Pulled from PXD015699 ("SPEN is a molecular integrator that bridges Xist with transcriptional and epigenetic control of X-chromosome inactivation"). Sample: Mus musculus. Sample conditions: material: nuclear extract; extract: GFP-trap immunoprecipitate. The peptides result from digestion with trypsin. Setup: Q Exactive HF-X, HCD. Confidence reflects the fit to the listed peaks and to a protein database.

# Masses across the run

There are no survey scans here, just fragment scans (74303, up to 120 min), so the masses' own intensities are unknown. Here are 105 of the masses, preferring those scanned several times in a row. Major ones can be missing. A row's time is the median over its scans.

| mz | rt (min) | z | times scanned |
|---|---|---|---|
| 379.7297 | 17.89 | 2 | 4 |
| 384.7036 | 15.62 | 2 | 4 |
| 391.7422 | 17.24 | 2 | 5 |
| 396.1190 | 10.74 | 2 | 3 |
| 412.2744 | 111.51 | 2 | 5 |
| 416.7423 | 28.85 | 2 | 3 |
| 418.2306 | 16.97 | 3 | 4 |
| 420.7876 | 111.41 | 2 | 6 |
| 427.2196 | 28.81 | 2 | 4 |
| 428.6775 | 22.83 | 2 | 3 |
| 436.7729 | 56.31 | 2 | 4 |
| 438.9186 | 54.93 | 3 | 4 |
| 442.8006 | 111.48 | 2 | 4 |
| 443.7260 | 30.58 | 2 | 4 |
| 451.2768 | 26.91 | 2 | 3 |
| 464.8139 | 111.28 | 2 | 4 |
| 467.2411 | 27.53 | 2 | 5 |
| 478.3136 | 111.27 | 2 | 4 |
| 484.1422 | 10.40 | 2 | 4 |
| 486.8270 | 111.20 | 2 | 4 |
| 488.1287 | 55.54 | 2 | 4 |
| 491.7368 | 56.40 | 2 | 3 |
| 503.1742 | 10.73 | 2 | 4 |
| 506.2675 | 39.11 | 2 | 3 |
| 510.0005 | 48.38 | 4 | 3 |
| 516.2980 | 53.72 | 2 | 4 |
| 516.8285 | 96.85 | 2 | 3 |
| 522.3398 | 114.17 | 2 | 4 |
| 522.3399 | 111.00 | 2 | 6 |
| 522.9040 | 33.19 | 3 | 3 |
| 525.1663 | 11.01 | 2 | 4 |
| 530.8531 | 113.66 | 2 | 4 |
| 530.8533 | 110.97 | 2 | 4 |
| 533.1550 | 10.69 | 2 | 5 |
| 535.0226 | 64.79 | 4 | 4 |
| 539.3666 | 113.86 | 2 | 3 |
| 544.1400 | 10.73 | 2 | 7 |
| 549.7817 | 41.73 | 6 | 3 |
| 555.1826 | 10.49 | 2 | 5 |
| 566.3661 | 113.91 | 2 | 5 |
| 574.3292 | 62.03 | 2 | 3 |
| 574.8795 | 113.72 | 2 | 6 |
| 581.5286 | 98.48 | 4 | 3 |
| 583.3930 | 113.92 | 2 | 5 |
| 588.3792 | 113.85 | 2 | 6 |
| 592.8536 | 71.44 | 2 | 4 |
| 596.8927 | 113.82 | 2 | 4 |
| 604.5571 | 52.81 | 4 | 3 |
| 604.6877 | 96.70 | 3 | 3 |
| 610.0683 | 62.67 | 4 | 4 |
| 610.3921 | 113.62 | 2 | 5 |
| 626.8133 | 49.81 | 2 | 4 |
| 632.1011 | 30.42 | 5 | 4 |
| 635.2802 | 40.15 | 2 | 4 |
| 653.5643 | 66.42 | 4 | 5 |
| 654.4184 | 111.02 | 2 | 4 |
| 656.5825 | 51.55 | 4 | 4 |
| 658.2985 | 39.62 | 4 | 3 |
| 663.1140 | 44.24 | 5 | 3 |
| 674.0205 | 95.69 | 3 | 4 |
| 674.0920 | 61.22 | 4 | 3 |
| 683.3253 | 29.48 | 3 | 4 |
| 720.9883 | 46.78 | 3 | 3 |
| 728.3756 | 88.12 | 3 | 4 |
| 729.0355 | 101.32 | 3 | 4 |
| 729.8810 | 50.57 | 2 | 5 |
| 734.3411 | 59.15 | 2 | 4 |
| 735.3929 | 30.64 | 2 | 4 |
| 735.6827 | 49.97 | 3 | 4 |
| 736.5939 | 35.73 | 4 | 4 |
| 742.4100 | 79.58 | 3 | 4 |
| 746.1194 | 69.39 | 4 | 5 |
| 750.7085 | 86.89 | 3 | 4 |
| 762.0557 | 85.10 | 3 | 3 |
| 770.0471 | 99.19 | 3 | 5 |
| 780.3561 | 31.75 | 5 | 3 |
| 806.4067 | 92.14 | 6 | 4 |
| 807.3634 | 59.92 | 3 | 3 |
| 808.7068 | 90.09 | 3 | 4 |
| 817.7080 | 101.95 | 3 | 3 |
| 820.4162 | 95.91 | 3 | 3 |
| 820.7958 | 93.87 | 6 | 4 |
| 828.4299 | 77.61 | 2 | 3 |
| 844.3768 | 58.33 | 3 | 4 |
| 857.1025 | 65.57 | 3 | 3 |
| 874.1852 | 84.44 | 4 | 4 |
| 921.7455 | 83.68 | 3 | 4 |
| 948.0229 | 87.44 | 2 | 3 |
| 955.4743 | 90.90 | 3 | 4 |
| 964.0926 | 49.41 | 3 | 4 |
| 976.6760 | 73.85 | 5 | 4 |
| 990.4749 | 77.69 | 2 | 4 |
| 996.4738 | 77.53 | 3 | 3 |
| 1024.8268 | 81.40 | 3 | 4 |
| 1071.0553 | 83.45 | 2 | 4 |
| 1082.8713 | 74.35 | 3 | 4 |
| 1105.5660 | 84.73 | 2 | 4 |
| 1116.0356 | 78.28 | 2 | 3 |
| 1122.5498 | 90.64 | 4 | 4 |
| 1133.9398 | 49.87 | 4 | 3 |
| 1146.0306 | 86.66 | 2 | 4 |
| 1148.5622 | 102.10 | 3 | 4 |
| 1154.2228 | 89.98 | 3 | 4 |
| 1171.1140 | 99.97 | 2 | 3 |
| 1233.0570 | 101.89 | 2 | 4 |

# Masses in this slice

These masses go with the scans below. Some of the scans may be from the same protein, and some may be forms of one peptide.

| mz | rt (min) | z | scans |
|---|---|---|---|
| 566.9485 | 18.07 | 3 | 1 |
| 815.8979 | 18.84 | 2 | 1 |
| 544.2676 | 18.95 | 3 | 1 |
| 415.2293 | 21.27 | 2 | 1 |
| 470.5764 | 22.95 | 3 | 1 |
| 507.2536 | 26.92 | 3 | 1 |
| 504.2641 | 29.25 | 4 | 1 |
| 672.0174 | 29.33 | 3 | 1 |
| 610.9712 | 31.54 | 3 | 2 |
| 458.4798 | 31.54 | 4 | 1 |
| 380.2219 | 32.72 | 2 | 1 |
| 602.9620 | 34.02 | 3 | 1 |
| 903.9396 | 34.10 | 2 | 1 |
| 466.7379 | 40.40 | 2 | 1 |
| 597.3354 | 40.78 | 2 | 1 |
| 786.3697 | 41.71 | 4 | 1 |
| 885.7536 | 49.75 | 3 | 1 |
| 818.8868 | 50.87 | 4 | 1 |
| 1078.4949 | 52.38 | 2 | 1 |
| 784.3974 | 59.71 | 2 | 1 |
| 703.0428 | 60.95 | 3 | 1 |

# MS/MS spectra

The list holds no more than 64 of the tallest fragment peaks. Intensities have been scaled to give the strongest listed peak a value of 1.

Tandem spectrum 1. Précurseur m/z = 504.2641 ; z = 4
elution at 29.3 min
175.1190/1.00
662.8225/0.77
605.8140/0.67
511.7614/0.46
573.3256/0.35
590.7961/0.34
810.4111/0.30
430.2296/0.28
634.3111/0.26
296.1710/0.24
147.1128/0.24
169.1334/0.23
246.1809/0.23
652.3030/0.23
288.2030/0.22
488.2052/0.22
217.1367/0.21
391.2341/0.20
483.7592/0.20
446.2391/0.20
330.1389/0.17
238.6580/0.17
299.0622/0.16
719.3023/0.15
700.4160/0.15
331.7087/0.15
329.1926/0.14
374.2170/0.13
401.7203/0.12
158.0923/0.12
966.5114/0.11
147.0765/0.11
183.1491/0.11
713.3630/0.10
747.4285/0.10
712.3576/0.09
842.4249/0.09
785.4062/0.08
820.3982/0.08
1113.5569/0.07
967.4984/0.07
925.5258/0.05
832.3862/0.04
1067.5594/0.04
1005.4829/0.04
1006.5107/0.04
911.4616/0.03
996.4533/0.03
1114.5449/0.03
Candidate peptides:
1) HRPLSVGSSAYGPGYRPGR: 99%
Source protein: Protein Shroom3 (Shroom3, Q9QXN0)
Fragment assignments:
mz,ion
175.1190,y1
662.8225,y13^2+
511.7614,y9^2+
573.3256,b5-18
590.7961,y11^2+
430.2296,y8^2+
634.3111,y12^2+
296.1710,b5^2+
329.1926,y3
374.2170,b7^2+
401.7203,y7^2+
158.0923,y1-17
747.4285,b7
712.3576,y14^2+
842.4249,y8-17
785.4062,y7-17
1005.4829,y9-17
911.4616,b18-18^2+

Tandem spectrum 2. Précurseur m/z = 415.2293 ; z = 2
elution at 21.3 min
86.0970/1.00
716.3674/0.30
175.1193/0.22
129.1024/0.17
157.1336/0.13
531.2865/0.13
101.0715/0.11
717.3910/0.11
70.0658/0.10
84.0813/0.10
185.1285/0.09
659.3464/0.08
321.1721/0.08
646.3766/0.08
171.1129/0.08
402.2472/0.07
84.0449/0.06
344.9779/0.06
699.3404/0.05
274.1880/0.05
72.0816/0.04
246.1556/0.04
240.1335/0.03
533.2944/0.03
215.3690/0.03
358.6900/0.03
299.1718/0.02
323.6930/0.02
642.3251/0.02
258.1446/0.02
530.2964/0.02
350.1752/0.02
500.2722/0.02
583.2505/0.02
Candidate peptides:
1) LGQEQVR: 99%
Source protein: Protein Shroom3 (Shroom3, Q9QXN0)
Fragment assignments:
mz,ion
86.0970,immonium L/I
716.3674,y6
175.1193,y1
531.2865,y4
101.0715,immonium Q
659.3464,y5
321.1721,y5-18^2+
171.1129,b2
402.2472,y3
84.0449,immonium E-18
699.3404,y6-17
274.1880,y2
72.0816,immonium V
358.6900,y6^2+
299.1718,b3
642.3251,y5-17
350.1752,y6-17^2+

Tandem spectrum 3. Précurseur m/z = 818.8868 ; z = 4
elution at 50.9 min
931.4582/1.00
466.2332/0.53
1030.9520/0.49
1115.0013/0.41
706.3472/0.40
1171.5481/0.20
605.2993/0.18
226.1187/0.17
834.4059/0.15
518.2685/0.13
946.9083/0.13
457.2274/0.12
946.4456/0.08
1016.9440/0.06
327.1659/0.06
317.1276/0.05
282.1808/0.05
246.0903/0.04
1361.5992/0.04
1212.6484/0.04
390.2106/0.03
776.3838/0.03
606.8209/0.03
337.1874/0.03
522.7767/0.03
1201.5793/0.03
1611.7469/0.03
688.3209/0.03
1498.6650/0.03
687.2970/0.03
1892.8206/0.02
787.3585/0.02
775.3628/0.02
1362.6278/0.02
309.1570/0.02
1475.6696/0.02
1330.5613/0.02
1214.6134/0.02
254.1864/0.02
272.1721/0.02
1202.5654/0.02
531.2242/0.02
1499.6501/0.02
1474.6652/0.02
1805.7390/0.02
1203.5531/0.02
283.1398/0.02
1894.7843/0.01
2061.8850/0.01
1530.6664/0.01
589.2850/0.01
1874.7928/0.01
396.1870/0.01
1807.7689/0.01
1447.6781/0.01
Candidate peptides: unknown

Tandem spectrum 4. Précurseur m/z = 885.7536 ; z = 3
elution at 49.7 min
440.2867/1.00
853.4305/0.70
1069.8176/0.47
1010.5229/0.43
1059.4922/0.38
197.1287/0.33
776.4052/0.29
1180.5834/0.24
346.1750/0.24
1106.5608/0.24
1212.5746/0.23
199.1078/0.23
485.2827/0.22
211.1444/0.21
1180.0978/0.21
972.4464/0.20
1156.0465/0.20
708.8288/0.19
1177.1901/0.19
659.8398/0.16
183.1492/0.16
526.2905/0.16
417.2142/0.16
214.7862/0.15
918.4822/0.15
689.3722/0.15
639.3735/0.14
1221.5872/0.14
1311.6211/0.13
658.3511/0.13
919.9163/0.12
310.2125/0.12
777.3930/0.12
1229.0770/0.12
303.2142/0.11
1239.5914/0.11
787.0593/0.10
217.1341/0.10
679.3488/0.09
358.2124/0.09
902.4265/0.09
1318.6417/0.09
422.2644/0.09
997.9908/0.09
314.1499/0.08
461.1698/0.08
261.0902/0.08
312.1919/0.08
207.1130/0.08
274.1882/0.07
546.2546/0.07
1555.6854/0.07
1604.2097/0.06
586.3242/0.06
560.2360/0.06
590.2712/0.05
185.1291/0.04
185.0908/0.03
Candidate peptides:
1) TPFAEDQLHTVPERSPENS[Phospho]PPVK: 65%
2) TPFAEDQLHTVPERS[Phospho]PENSPPVK: 20%
Source protein: Protein Shroom3 (Shroom3, Q9QXN0)
Fragment assignments (top candidate):
mz,ion
440.2867,y4
1059.4922,b19-98^2+
346.1750,b3
1106.5608,y20-98^2+
199.1078,b2
1180.0978,y21-98^2+
708.8288,y12^2+
659.8398,y12-98^2+
417.2142,b4
1221.5872,b11-18
1229.0770,y21^2+
1239.5914,b11
902.4265,b8
1318.6417,b12-18
997.9908,y17^2+
546.2546,b5
560.2360,internal PFAED

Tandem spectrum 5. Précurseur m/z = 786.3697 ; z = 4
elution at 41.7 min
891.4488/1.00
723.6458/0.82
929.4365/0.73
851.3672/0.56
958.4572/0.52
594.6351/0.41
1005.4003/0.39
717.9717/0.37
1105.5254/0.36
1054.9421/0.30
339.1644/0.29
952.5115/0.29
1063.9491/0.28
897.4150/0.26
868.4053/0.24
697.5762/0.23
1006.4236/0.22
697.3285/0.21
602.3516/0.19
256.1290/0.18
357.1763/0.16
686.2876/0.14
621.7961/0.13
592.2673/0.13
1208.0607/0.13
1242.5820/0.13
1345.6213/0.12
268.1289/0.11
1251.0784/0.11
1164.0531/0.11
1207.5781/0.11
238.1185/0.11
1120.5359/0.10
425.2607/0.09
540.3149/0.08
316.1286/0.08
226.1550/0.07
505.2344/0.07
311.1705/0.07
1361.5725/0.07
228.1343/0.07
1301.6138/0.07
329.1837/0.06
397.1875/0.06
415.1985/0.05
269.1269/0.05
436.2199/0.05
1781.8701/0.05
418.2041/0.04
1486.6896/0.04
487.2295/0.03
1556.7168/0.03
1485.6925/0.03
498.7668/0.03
Candidate peptides:
1) TGPTPSTSSSDLDDPKAGSVHFSESTEHLR: 99%
Source protein: Protein Shroom3 (Shroom3, Q9QXN0)
Fragment assignments:
mz,ion
891.4488,y16^2+
929.4365,y26^3+
958.4572,y8
594.6351,y16^3+
1105.5254,y9
339.1644,b4-18
256.1290,b3
357.1763,b4
621.7961,y10^2+
1242.5820,y10
1251.0784,y23^2+
1164.0531,y21^2+
1207.5781,y22^2+
238.1185,b3-18
1120.5359,y20^2+
425.2607,y3
540.3149,internal PKAGSV
226.1550,internal PK
1361.5725,b14
228.1343,a3
1301.6138,y24^2+
329.1837,a4
436.2199,y7^2+
1781.8701,y16
1486.6896,y13 13C
1485.6925,y13

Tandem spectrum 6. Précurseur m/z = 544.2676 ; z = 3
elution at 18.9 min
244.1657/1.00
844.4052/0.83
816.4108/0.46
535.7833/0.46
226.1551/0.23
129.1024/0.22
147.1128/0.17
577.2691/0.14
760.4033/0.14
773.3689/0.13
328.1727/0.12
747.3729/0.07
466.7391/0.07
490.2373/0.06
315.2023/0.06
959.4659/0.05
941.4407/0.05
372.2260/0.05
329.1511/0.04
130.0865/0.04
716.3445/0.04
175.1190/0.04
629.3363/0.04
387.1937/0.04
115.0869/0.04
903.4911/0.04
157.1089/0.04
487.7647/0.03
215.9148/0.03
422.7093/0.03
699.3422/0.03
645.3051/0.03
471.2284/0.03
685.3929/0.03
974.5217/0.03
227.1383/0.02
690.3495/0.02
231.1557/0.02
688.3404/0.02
Candidate peptides:
1) VEREGQGQGLSGNSGR: 90%
Source protein: Protein Shroom3 (Shroom3, Q9QXN0)
Fragment assignments:
mz,ion
577.2691,y6
747.3729,y8
490.2373,y5
941.4407,b9
175.1190,y1
157.1089,y1-18
699.3422,b6
471.2284,b9^2+
690.3495,y7

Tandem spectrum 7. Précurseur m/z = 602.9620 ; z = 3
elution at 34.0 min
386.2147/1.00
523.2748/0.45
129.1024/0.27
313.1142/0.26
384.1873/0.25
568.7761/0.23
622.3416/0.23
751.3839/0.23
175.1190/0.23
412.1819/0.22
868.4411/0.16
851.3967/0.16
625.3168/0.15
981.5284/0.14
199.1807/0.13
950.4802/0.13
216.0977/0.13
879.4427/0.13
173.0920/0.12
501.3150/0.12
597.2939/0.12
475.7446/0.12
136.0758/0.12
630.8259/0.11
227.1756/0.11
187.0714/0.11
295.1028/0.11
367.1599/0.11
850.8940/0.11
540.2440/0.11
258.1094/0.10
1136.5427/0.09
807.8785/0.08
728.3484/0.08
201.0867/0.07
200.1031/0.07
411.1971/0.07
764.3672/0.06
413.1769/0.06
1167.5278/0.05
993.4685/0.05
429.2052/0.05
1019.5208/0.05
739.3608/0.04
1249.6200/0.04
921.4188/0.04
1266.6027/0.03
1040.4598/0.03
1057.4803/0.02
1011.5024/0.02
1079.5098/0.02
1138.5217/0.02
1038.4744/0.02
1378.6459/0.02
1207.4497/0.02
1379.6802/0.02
Candidate peptides:
1) QSNVELGEAQEVHPGGR: 99%
Source protein: Protein Shroom3 (Shroom3, Q9QXN0)
Fragment assignments:
mz,ion
386.2147,y4
523.2748,y5
313.1142,b3-17
568.7761,y11^2+
622.3416,y6
751.3839,y7
175.1190,y1
412.1819,b4-17
625.3168,y12^2+
950.4802,y9
216.0977,b2
879.4427,y8
173.0920,internal EA-28
475.7446,y9^2+
187.0714,internal GE
540.2440,b5-18
258.1094,internal QE
1136.5427,y11
807.8785,b16-18^2+
201.0867,internal EA
200.1031,internal AQ
411.1971,b4-18
1167.5278,b11-18
429.2052,b4
1249.6200,y12
1266.6027,b12-18
1038.4744,b10-18

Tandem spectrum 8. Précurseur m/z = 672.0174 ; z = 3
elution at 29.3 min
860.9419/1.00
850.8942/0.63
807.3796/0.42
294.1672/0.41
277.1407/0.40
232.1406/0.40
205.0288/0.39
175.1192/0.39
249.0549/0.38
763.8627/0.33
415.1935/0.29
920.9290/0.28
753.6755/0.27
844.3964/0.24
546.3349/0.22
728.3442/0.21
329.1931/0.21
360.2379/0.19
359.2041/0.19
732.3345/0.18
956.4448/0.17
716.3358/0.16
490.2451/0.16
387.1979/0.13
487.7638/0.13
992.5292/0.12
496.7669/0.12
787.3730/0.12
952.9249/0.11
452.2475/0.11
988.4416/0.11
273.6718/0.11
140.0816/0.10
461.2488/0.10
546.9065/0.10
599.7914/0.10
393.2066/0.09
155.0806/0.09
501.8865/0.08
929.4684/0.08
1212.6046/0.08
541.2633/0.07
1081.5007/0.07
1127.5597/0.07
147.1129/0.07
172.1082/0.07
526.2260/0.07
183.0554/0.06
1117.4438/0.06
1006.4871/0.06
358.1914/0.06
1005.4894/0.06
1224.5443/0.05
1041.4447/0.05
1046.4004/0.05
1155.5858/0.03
Candidate peptides:
1) HRPLSVGSSAYGPGYRPGR: 90%
Source protein: Protein Shroom3 (Shroom3, Q9QXN0)
Fragment assignments:
mz,ion
860.9419,y17^2+
294.1672,b2
277.1407,b2-17
232.1406,y2
175.1192,y1
329.1931,y3
487.7638,b10-18^2+
992.5292,b10
496.7669,b10^2+
452.2475,b9-18^2+
461.2488,b9^2+
393.2066,y7-17^2+
1212.6046,b12
1006.4871,y9-17 13C
1005.4894,y9-17
1155.5858,b11

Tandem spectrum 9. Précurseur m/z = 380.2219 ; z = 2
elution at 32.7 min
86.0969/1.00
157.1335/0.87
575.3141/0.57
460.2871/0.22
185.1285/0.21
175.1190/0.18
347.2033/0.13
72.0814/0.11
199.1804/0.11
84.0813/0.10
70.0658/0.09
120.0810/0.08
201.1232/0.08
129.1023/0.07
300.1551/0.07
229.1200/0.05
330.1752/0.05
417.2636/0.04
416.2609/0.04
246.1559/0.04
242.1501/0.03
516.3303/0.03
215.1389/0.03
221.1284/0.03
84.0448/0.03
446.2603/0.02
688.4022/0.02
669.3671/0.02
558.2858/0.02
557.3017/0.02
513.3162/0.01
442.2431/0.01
Candidate peptides:
1) ALDITAR: 99%
Source protein: Protein Shroom3 (Shroom3, Q9QXN0)
Fragment assignments:
mz,ion
86.0969,immonium L/I
157.1335,a2
575.3141,y5
460.2871,y4
185.1285,b2
175.1190,y1
347.2033,y3
201.1232,internal LD-28
300.1551,b3
229.1200,internal LD
330.1752,y3-17
246.1559,y2
215.1389,internal IT
688.4022,y6
558.2858,y5-17
557.3017,y5-18

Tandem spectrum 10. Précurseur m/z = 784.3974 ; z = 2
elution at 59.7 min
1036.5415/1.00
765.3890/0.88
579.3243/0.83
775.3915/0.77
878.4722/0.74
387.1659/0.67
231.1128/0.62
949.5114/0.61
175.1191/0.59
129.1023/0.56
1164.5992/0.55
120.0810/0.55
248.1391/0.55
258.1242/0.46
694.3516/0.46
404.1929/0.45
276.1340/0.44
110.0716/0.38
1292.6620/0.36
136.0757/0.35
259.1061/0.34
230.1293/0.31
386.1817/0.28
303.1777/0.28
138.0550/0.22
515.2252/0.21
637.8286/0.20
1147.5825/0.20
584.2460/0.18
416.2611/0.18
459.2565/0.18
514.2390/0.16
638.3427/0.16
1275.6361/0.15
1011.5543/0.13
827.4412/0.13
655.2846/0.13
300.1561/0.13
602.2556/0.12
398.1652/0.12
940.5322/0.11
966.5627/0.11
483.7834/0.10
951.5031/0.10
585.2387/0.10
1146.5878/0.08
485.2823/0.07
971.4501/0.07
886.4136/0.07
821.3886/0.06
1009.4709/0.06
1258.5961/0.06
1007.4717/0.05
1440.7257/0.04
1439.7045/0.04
Candidate peptides:
1) QFQQSALADYIQR: 99%
Source protein: Protein Shroom3 (Shroom3, Q9QXN0)
Fragment assignments:
mz,ion
1036.5415,y9
765.3890,y6
579.3243,y4
775.3915,precursor-18^2+
878.4722,y7
387.1659,b3-17
949.5114,y8
175.1191,y1
1164.5992,y10
120.0810,immonium F
248.1391,a2
258.1242,b2-18
694.3516,y5
404.1929,b3
276.1340,b2
1292.6620,y11
136.0757,immonium Y
259.1061,b2-17
386.1817,b3-18
303.1777,y2
515.2252,b4-17
637.8286,y11-18^2+
1147.5825,y10-17
416.2611,y3
514.2390,b4-18
1275.6361,y11-17
300.1561,internal LAD
602.2556,b5-17
1146.5878,y10-18
971.4501,b9-18

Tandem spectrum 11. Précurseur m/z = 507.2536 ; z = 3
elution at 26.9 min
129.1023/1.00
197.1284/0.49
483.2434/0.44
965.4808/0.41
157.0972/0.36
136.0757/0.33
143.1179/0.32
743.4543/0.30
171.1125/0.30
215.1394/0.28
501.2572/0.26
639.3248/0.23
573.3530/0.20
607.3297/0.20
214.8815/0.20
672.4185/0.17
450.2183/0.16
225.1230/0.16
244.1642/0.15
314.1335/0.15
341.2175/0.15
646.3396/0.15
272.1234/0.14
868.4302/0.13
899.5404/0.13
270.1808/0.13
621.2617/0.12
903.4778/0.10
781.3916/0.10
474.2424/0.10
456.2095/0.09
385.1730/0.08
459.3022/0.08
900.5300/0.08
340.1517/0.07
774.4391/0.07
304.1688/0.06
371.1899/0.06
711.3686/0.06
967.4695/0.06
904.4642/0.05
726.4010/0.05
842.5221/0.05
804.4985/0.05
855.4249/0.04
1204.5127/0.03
Candidate peptides:
1) SPEAAVPSSSPHTPR: 99%
Source protein: Protein Shroom3 (Shroom3, Q9QXN0)
Fragment assignments:
mz,ion
483.2434,y9^2+
965.4808,y9
157.0972,a2
501.2572,precursor-18^3+
607.3297,y5
314.1335,b3
272.1234,internal EAA
868.4302,y8
781.3916,y7
474.2424,y9-18^2+
456.2095,b5
385.1730,b4
304.1688,y5^2+
371.1899,internal EAAV

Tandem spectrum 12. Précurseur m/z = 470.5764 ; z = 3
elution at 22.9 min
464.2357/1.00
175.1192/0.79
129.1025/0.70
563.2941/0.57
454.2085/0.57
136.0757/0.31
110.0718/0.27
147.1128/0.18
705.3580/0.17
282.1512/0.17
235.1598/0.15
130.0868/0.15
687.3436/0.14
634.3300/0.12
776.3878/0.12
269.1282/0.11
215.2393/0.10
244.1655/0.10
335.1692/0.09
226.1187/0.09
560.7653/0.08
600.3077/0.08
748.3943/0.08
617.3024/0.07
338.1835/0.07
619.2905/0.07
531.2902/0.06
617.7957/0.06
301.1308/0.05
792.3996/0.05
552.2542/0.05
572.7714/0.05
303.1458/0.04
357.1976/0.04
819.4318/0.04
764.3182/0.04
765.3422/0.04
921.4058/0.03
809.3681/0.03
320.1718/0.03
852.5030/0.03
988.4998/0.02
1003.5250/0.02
Candidate peptides:
1) RLSSSSSAAPQYR: 99%
Source protein: Protein Shroom3 (Shroom3, Q9QXN0)
Fragment assignments:
mz,ion
464.2357,b10-17^2+
175.1192,y1
563.2941,y4
136.0757,immonium Y
705.3580,b7
282.1512,y4^2+
687.3436,b7-18
634.3300,y5
776.3878,b8
226.1187,internal PQ
600.3077,b6-18
748.3943,a8
617.3024,y5-17
338.1835,y2
531.2902,b5
792.3996,y7
320.1718,y2-18

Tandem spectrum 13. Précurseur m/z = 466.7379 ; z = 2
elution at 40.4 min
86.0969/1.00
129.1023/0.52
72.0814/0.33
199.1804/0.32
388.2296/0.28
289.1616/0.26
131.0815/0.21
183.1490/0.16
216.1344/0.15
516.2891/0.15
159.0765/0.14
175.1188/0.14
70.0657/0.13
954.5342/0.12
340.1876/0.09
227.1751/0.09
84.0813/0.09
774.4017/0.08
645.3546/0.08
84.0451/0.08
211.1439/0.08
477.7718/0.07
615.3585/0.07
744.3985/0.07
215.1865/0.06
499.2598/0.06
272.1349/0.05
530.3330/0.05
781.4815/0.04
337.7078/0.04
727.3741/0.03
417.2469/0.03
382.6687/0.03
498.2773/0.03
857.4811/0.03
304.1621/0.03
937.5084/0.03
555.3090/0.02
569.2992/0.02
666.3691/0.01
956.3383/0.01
Candidate peptides:
1) SAEDLLER: 99%
Source protein: Protein Shroom3 (Shroom3, Q9QXN0)
Fragment assignments:
mz,ion
86.0969,immonium L/I
131.0815,a2
159.0765,b2
175.1188,y1
774.4017,y6
645.3546,y5
84.0451,immonium E-18
530.3330,y4
417.2469,y3
304.1621,y2
Likely co-fragmented peptide: ILSKPIEVQVGGR/3 at m/z 465.95, with b2 227.1751, y3 289.1616, y4 388.2296, y5 516.2891, y6 615.3585, y7 744.3985, b7 781.4815, y8 857.4811, y9 954.5342

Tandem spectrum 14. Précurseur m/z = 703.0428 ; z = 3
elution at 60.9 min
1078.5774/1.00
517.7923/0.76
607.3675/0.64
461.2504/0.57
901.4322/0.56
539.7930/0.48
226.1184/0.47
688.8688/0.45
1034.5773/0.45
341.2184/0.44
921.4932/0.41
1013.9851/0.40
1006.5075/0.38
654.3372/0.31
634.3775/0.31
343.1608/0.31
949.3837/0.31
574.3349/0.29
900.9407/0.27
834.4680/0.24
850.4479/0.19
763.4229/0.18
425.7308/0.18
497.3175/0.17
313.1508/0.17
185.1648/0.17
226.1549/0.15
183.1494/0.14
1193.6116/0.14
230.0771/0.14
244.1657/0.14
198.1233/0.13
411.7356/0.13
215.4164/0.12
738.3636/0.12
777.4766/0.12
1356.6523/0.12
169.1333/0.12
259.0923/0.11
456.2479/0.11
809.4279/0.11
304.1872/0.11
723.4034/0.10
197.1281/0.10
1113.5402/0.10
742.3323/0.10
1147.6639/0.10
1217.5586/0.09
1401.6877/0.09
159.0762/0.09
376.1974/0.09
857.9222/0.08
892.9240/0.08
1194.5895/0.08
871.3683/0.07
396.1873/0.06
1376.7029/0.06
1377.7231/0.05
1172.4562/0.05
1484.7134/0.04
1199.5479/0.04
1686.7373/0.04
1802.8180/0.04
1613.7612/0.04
Candidate peptides:
1) SAEDLLERSDTLAVPVHVR: 90%
Source protein: Protein Shroom3 (Shroom3, Q9QXN0)
Fragment assignments:
mz,ion
607.3675,y5
777.4766,y7
304.1872,y5^2+
1217.5586,b11
1401.6877,b13
159.0762,b2
1199.5479,b11-18
Likely co-fragmented peptide: KPGYHAPVALLNDIPQSTEQYDPFAEHRPPK/5 at m/z 703.96, with b2 226.1549, y2 244.1657, y3 341.2184, y4 497.3175, y5 634.3775, b6 654.3372, y6 763.4229, b9 921.4932, b10 1034.5773, y9 1078.5774, b11 1147.6639, y10 1193.6116, y13 1613.7612

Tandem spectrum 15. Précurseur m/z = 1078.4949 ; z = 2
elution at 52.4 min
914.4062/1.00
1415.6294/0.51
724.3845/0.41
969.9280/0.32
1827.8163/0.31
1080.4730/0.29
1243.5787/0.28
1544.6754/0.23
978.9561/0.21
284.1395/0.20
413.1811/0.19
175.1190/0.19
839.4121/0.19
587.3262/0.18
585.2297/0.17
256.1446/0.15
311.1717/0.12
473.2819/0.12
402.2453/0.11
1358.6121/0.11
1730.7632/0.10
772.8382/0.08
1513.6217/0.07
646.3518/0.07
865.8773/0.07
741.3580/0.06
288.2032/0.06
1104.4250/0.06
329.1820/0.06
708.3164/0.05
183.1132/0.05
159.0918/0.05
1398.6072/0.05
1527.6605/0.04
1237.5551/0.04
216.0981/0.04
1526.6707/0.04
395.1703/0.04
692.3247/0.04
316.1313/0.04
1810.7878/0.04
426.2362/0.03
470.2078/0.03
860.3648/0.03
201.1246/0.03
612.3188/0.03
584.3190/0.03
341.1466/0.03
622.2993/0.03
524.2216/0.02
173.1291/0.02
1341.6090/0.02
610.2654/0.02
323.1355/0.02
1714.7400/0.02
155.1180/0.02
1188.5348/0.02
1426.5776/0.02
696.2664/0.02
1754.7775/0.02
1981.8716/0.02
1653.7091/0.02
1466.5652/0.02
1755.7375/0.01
Candidate peptides:
1) LSQPWEGDFQEDHNANLR: 99%
Source protein: Protein Shroom3 (Shroom3, Q9QXN0)
Fragment assignments:
mz,ion
914.4062,y15^2+
1415.6294,y12
724.3845,y6
969.9280,y16-17^2+
1827.8163,y15
1243.5787,y10
1544.6754,y13
284.1395,internal PW
413.1811,internal PWE
175.1190,y1
839.4121,y7
587.3262,y5
585.2297,internal PWEGD
256.1446,internal PW-28
311.1717,b3-18
473.2819,y4
402.2453,y3
1358.6121,y11
1730.7632,y14
772.8382,y13^2+
865.8773,y14^2+
741.3580,b6
288.2032,y2
329.1820,b3
708.3164,y12^2+
183.1132,b2-18
159.0918,immonium W
1398.6072,y12-17
1527.6605,y13-17
216.0981,internal SQ
1526.6707,y13-18
395.1703,internal PWE-18
316.1313,internal WE
1810.7878,y15-17
426.2362,b4
201.1246,b2
612.3188,b5
584.3190,a5
622.2993,y10^2+
173.1291,a2
1188.5348,b10
1981.8716,b17

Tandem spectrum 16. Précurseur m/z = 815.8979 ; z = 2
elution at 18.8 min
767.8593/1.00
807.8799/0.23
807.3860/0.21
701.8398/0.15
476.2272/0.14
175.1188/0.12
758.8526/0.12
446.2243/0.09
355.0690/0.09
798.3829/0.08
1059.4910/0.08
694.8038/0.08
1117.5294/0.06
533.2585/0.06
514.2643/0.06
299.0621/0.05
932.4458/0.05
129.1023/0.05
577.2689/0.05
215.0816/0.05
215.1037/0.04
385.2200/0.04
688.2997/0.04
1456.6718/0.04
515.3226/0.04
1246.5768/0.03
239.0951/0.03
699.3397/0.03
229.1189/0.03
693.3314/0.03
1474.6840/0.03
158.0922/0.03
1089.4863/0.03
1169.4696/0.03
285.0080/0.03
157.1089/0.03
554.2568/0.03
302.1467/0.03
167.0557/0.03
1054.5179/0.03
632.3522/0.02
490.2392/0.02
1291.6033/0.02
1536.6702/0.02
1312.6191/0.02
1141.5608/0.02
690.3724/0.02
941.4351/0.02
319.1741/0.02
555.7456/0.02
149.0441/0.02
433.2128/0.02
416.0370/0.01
The same neutral mass as scan 6, at another charge and at about the same time. Shared peaks include scan 6's b6, b9, y1, y5 and y6.
Candidate peptides:
1) VEREGQGQGLSGNSGR: 99%
Source protein: Protein Shroom3 (Shroom3, Q9QXN0)
Fragment assignments:
mz,ion
807.3860,precursor-17^2+
701.8398,y14^2+
175.1188,y1
1117.5294,y12
514.2643,b4
932.4458,y10
577.2689,y6
385.2200,b3
1456.6718,b15
1246.5768,y13
699.3397,b6
229.1189,b2
693.3314,y14-17^2+
158.0922,y1-17
157.1089,y1-18
554.2568,b5-17
302.1467,y3-17
1054.5179,b10
490.2392,y5
1312.6191,b13
1141.5608,b11
941.4351,b9
319.1741,y3
433.2128,y4

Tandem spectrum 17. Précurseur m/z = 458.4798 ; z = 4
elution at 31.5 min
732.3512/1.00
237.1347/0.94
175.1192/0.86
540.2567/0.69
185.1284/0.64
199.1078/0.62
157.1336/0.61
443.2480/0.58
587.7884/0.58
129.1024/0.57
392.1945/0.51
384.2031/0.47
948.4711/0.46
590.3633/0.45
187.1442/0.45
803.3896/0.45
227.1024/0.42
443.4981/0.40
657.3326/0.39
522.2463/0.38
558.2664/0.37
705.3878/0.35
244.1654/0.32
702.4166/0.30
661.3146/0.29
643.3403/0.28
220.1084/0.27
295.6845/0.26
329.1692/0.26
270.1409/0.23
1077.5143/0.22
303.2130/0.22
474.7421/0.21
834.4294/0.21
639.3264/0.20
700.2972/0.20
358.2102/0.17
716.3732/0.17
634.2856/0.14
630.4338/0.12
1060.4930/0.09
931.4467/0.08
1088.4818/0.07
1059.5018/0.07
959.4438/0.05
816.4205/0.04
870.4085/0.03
Candidate peptides:
1) VHFSSVPENEDSSLKR: 99%
Source protein: Protein Shroom3 (Shroom3, Q9QXN0)
Fragment assignments:
mz,ion
237.1347,b2
175.1192,y1
540.2567,b5-18
199.1078,internal PE-28
587.7884,y10^2+
392.1945,y10^3+
384.2031,b3
948.4711,y8
590.3633,y5
227.1024,internal PE
657.3326,b6
558.2664,b5
705.3878,y6
295.6845,y5^2+
329.1692,b6^2+
1077.5143,y9
303.2130,y2
474.7421,y8^2+
834.4294,y7
639.3264,b6-18
1060.4930,y9-17
931.4467,y8-17
1059.5018,y9-18
816.4205,y7-18

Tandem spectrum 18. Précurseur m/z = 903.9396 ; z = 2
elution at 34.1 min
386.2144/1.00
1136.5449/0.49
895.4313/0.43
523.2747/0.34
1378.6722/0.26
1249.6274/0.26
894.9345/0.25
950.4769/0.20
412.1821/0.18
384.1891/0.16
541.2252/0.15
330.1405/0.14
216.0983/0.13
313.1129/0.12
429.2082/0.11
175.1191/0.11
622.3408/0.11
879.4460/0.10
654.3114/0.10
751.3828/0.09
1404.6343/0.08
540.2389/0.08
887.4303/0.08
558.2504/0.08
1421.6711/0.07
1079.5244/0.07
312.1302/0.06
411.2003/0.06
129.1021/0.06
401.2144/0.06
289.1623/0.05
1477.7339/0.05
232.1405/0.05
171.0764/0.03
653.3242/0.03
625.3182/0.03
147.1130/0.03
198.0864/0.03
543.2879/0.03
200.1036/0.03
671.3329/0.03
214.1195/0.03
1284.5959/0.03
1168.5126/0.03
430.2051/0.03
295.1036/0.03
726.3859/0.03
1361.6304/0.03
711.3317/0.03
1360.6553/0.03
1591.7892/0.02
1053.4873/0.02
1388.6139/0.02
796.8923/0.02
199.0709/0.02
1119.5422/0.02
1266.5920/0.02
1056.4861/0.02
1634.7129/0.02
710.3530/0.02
The same neutral mass as scan 7, at another charge and at about the same time. The peaks in common include scan 7's y5, y6, y7, y8, y9, y11, y12 and y12^2+.
Candidate peptides:
1) QSNVELGEAQEVHPGGR: 99%
Source protein: Protein Shroom3 (Shroom3, Q9QXN0)
Fragment assignments:
mz,ion
386.2144,y4
1136.5449,y11
895.4313,precursor-17^2+
523.2747,y5
1378.6722,y13
1249.6274,y12
894.9345,precursor-18^2+
950.4769,y9
412.1821,b4-17
541.2252,b5-17
330.1405,b3
216.0983,b2
313.1129,b3-17
429.2082,b4
175.1191,y1
622.3408,y6
879.4460,y8
654.3114,b6-17
751.3828,y7
1404.6343,b13-17
540.2389,b5-18
558.2504,b5
1421.6711,b13
1079.5244,y10
312.1302,b3-18
411.2003,b4-18
401.2144,a4
289.1623,y3
1477.7339,y14
232.1405,y2
653.3242,b6-18
625.3182,y12^2+
198.0864,b2-18
200.1036,internal AQ
671.3329,b6
214.1195,internal NV
1284.5959,b12
1168.5126,b11-17
1361.6304,y13-17
711.3317,b13^2+
1360.6553,y13-18
1591.7892,y15
199.0709,b2-17
1266.5920,b12-18
1056.4861,b10
710.3530,b7-18

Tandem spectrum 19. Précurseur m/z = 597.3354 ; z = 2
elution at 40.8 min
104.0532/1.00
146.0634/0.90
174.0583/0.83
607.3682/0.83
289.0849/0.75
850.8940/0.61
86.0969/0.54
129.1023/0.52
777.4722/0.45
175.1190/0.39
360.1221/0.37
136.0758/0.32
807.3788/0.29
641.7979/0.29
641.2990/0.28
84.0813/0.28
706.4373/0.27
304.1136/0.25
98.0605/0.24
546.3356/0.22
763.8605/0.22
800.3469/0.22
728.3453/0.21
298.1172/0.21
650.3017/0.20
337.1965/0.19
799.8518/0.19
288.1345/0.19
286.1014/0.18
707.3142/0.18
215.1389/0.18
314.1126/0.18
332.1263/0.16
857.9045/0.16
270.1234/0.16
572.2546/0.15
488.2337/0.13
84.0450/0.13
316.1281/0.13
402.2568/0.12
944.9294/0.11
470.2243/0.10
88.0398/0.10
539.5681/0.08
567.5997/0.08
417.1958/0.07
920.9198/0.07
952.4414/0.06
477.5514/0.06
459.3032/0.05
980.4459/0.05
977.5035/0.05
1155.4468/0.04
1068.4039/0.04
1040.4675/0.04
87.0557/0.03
Compared with scan 14, the neutral mass is about 913.45 Da lighter. Shared peaks include scan 14's y5 and y7. Shifted by that mass: scan 14's b11 to 304.1136 (b3 here), b13 to 488.2337 (b5 here).
Candidate peptides:
1) SDTLAVPVHVR: 99%
Source protein: Protein Shroom3 (Shroom3, Q9QXN0)
Fragment assignments:
mz,ion
607.3682,y5
86.0969,immonium L/I
777.4722,y7
175.1190,y1
706.4373,y6
304.1136,b3
286.1014,b3-18
488.2337,b5
470.2243,b5-18
88.0398,immonium D
417.1958,b4

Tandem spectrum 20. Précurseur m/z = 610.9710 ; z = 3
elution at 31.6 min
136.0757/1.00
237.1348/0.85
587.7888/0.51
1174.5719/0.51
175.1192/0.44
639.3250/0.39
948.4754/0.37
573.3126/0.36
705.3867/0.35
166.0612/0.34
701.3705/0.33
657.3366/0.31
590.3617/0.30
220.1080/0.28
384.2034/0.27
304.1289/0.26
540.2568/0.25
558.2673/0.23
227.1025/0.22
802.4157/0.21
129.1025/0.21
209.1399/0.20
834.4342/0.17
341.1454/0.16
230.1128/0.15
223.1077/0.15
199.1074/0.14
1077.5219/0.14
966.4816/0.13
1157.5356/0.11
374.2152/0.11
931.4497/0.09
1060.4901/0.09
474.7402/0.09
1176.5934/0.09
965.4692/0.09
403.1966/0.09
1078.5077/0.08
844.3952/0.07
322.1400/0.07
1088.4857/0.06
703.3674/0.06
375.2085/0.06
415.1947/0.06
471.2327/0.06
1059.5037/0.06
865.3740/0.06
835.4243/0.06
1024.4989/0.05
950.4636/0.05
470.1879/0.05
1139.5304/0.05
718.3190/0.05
The same neutral mass as scan 17, at another charge and at about the same time. Shared peaks include scan 17's y1, y5, y6, y7, y8, y8^2+, y9 and y10^2+.
Candidate peptides:
1) VHFSSVPENEDSSLKR: 99%
Source protein: Protein Shroom3 (Shroom3, Q9QXN0)
Fragment assignments:
mz,ion
237.1348,b2
587.7888,y10^2+
1174.5719,y10
175.1192,y1
639.3250,b6-18
948.4754,y8
705.3867,y6
657.3366,b6
590.3617,y5
384.2034,b3
304.1289,internal FSS-18
540.2568,b5-18
558.2673,b5
227.1025,internal PE
209.1399,a2
834.4342,y7
341.1454,internal PEN
199.1074,internal PE-28
1077.5219,y9
1157.5356,y10-17
931.4497,y8-17
1060.4901,y9-17
474.7402,y8^2+
322.1400,internal FSS
471.2327,b4
1059.5037,y9-18
470.1879,internal PENE

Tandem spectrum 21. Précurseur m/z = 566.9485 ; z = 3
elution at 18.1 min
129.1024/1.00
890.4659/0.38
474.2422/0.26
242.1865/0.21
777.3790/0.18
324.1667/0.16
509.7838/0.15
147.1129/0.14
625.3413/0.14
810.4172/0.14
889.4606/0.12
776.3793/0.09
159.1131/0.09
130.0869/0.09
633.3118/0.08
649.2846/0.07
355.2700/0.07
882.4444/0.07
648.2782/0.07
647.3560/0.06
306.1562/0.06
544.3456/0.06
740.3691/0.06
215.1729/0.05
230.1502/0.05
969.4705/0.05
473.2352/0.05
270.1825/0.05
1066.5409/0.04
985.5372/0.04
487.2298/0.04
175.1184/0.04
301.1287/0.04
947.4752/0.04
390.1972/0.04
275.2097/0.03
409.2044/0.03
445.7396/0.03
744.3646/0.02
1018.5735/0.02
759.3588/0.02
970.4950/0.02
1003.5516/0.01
Candidate peptides:
1) KEHTHPSAADGPQAPR: 90%
Source protein: Protein Shroom3 (Shroom3, Q9QXN0)
Fragment assignments:
mz,ion
625.3413,y6
633.3118,b5
882.4444,y9
740.3691,y7
230.1502,a2
969.4705,y10
1066.5409,y11
175.1184,y1
409.2044,b7^2+
Likely co-fragmented peptide: SVHYCPATKK/2 at m/z 567.29, with y1 147.1129, y2 275.2097, b3 324.1667, b4 487.2298, y5 544.3456, y6 647.3560, y7 810.4172, y8 947.4752

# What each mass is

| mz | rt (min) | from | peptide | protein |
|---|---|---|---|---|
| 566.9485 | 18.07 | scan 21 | KEHTHPSAADGPQAPR | Shroom3 |
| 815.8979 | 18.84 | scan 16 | VEREGQGQGLSGNSGR | Shroom3 |
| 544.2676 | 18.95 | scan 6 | VEREGQGQGLSGNSGR | Shroom3 |
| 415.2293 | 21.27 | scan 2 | LGQEQVR | Shroom3 |
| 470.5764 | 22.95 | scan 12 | RLSSSSSAAPQYR | Shroom3 |
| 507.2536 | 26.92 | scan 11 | SPEAAVPSSSPHTPR | Shroom3 |
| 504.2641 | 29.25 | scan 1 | HRPLSVGSSAYGPGYRPGR | Shroom3 |
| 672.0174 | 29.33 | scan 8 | HRPLSVGSSAYGPGYRPGR | Shroom3 |
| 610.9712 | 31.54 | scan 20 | VHFSSVPENEDSSLKR | Shroom3 |
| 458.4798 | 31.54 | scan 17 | VHFSSVPENEDSSLKR | Shroom3 |
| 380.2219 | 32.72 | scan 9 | ALDITAR | Shroom3 |
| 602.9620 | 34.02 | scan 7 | QSNVELGEAQEVHPGGR | Shroom3 |
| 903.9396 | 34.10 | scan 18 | QSNVELGEAQEVHPGGR | Shroom3 |
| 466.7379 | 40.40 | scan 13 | SAEDLLER | Shroom3 |
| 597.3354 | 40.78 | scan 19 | SDTLAVPVHVR | Shroom3 |
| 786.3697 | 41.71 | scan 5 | TGPTPSTSSSDLDDPKAGSVHFSESTEHLR | Shroom3 |
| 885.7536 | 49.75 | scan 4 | TPFAEDQLHTVPERSPENS[Phospho]PPVK (site uncertain) | Shroom3 |
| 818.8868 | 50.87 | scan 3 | unknown | - |
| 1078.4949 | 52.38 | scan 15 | LSQPWEGDFQEDHNANLR | Shroom3 |
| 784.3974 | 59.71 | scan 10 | QFQQSALADYIQR | Shroom3 |
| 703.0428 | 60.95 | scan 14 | SAEDLLERSDTLAVPVHVR | Shroom3 |

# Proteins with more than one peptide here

- Scans 1, 2, 4, 5, 6, 7, 8, 9, 10, 11, 12, 13, 14, 15, 16, 17, 18, 19, 20 and 21: 16 peptides of Protein Shroom3 (Shroom3, Q9QXN0). These scans cover residues 425-447, 556-571, 621-638, 641-656, 674-690, 753-765, 786-834, 969-983, 1074-1086, 1142-1157, 1219-1237, 1709-1715 and 1934-1940 of its 1986 residues.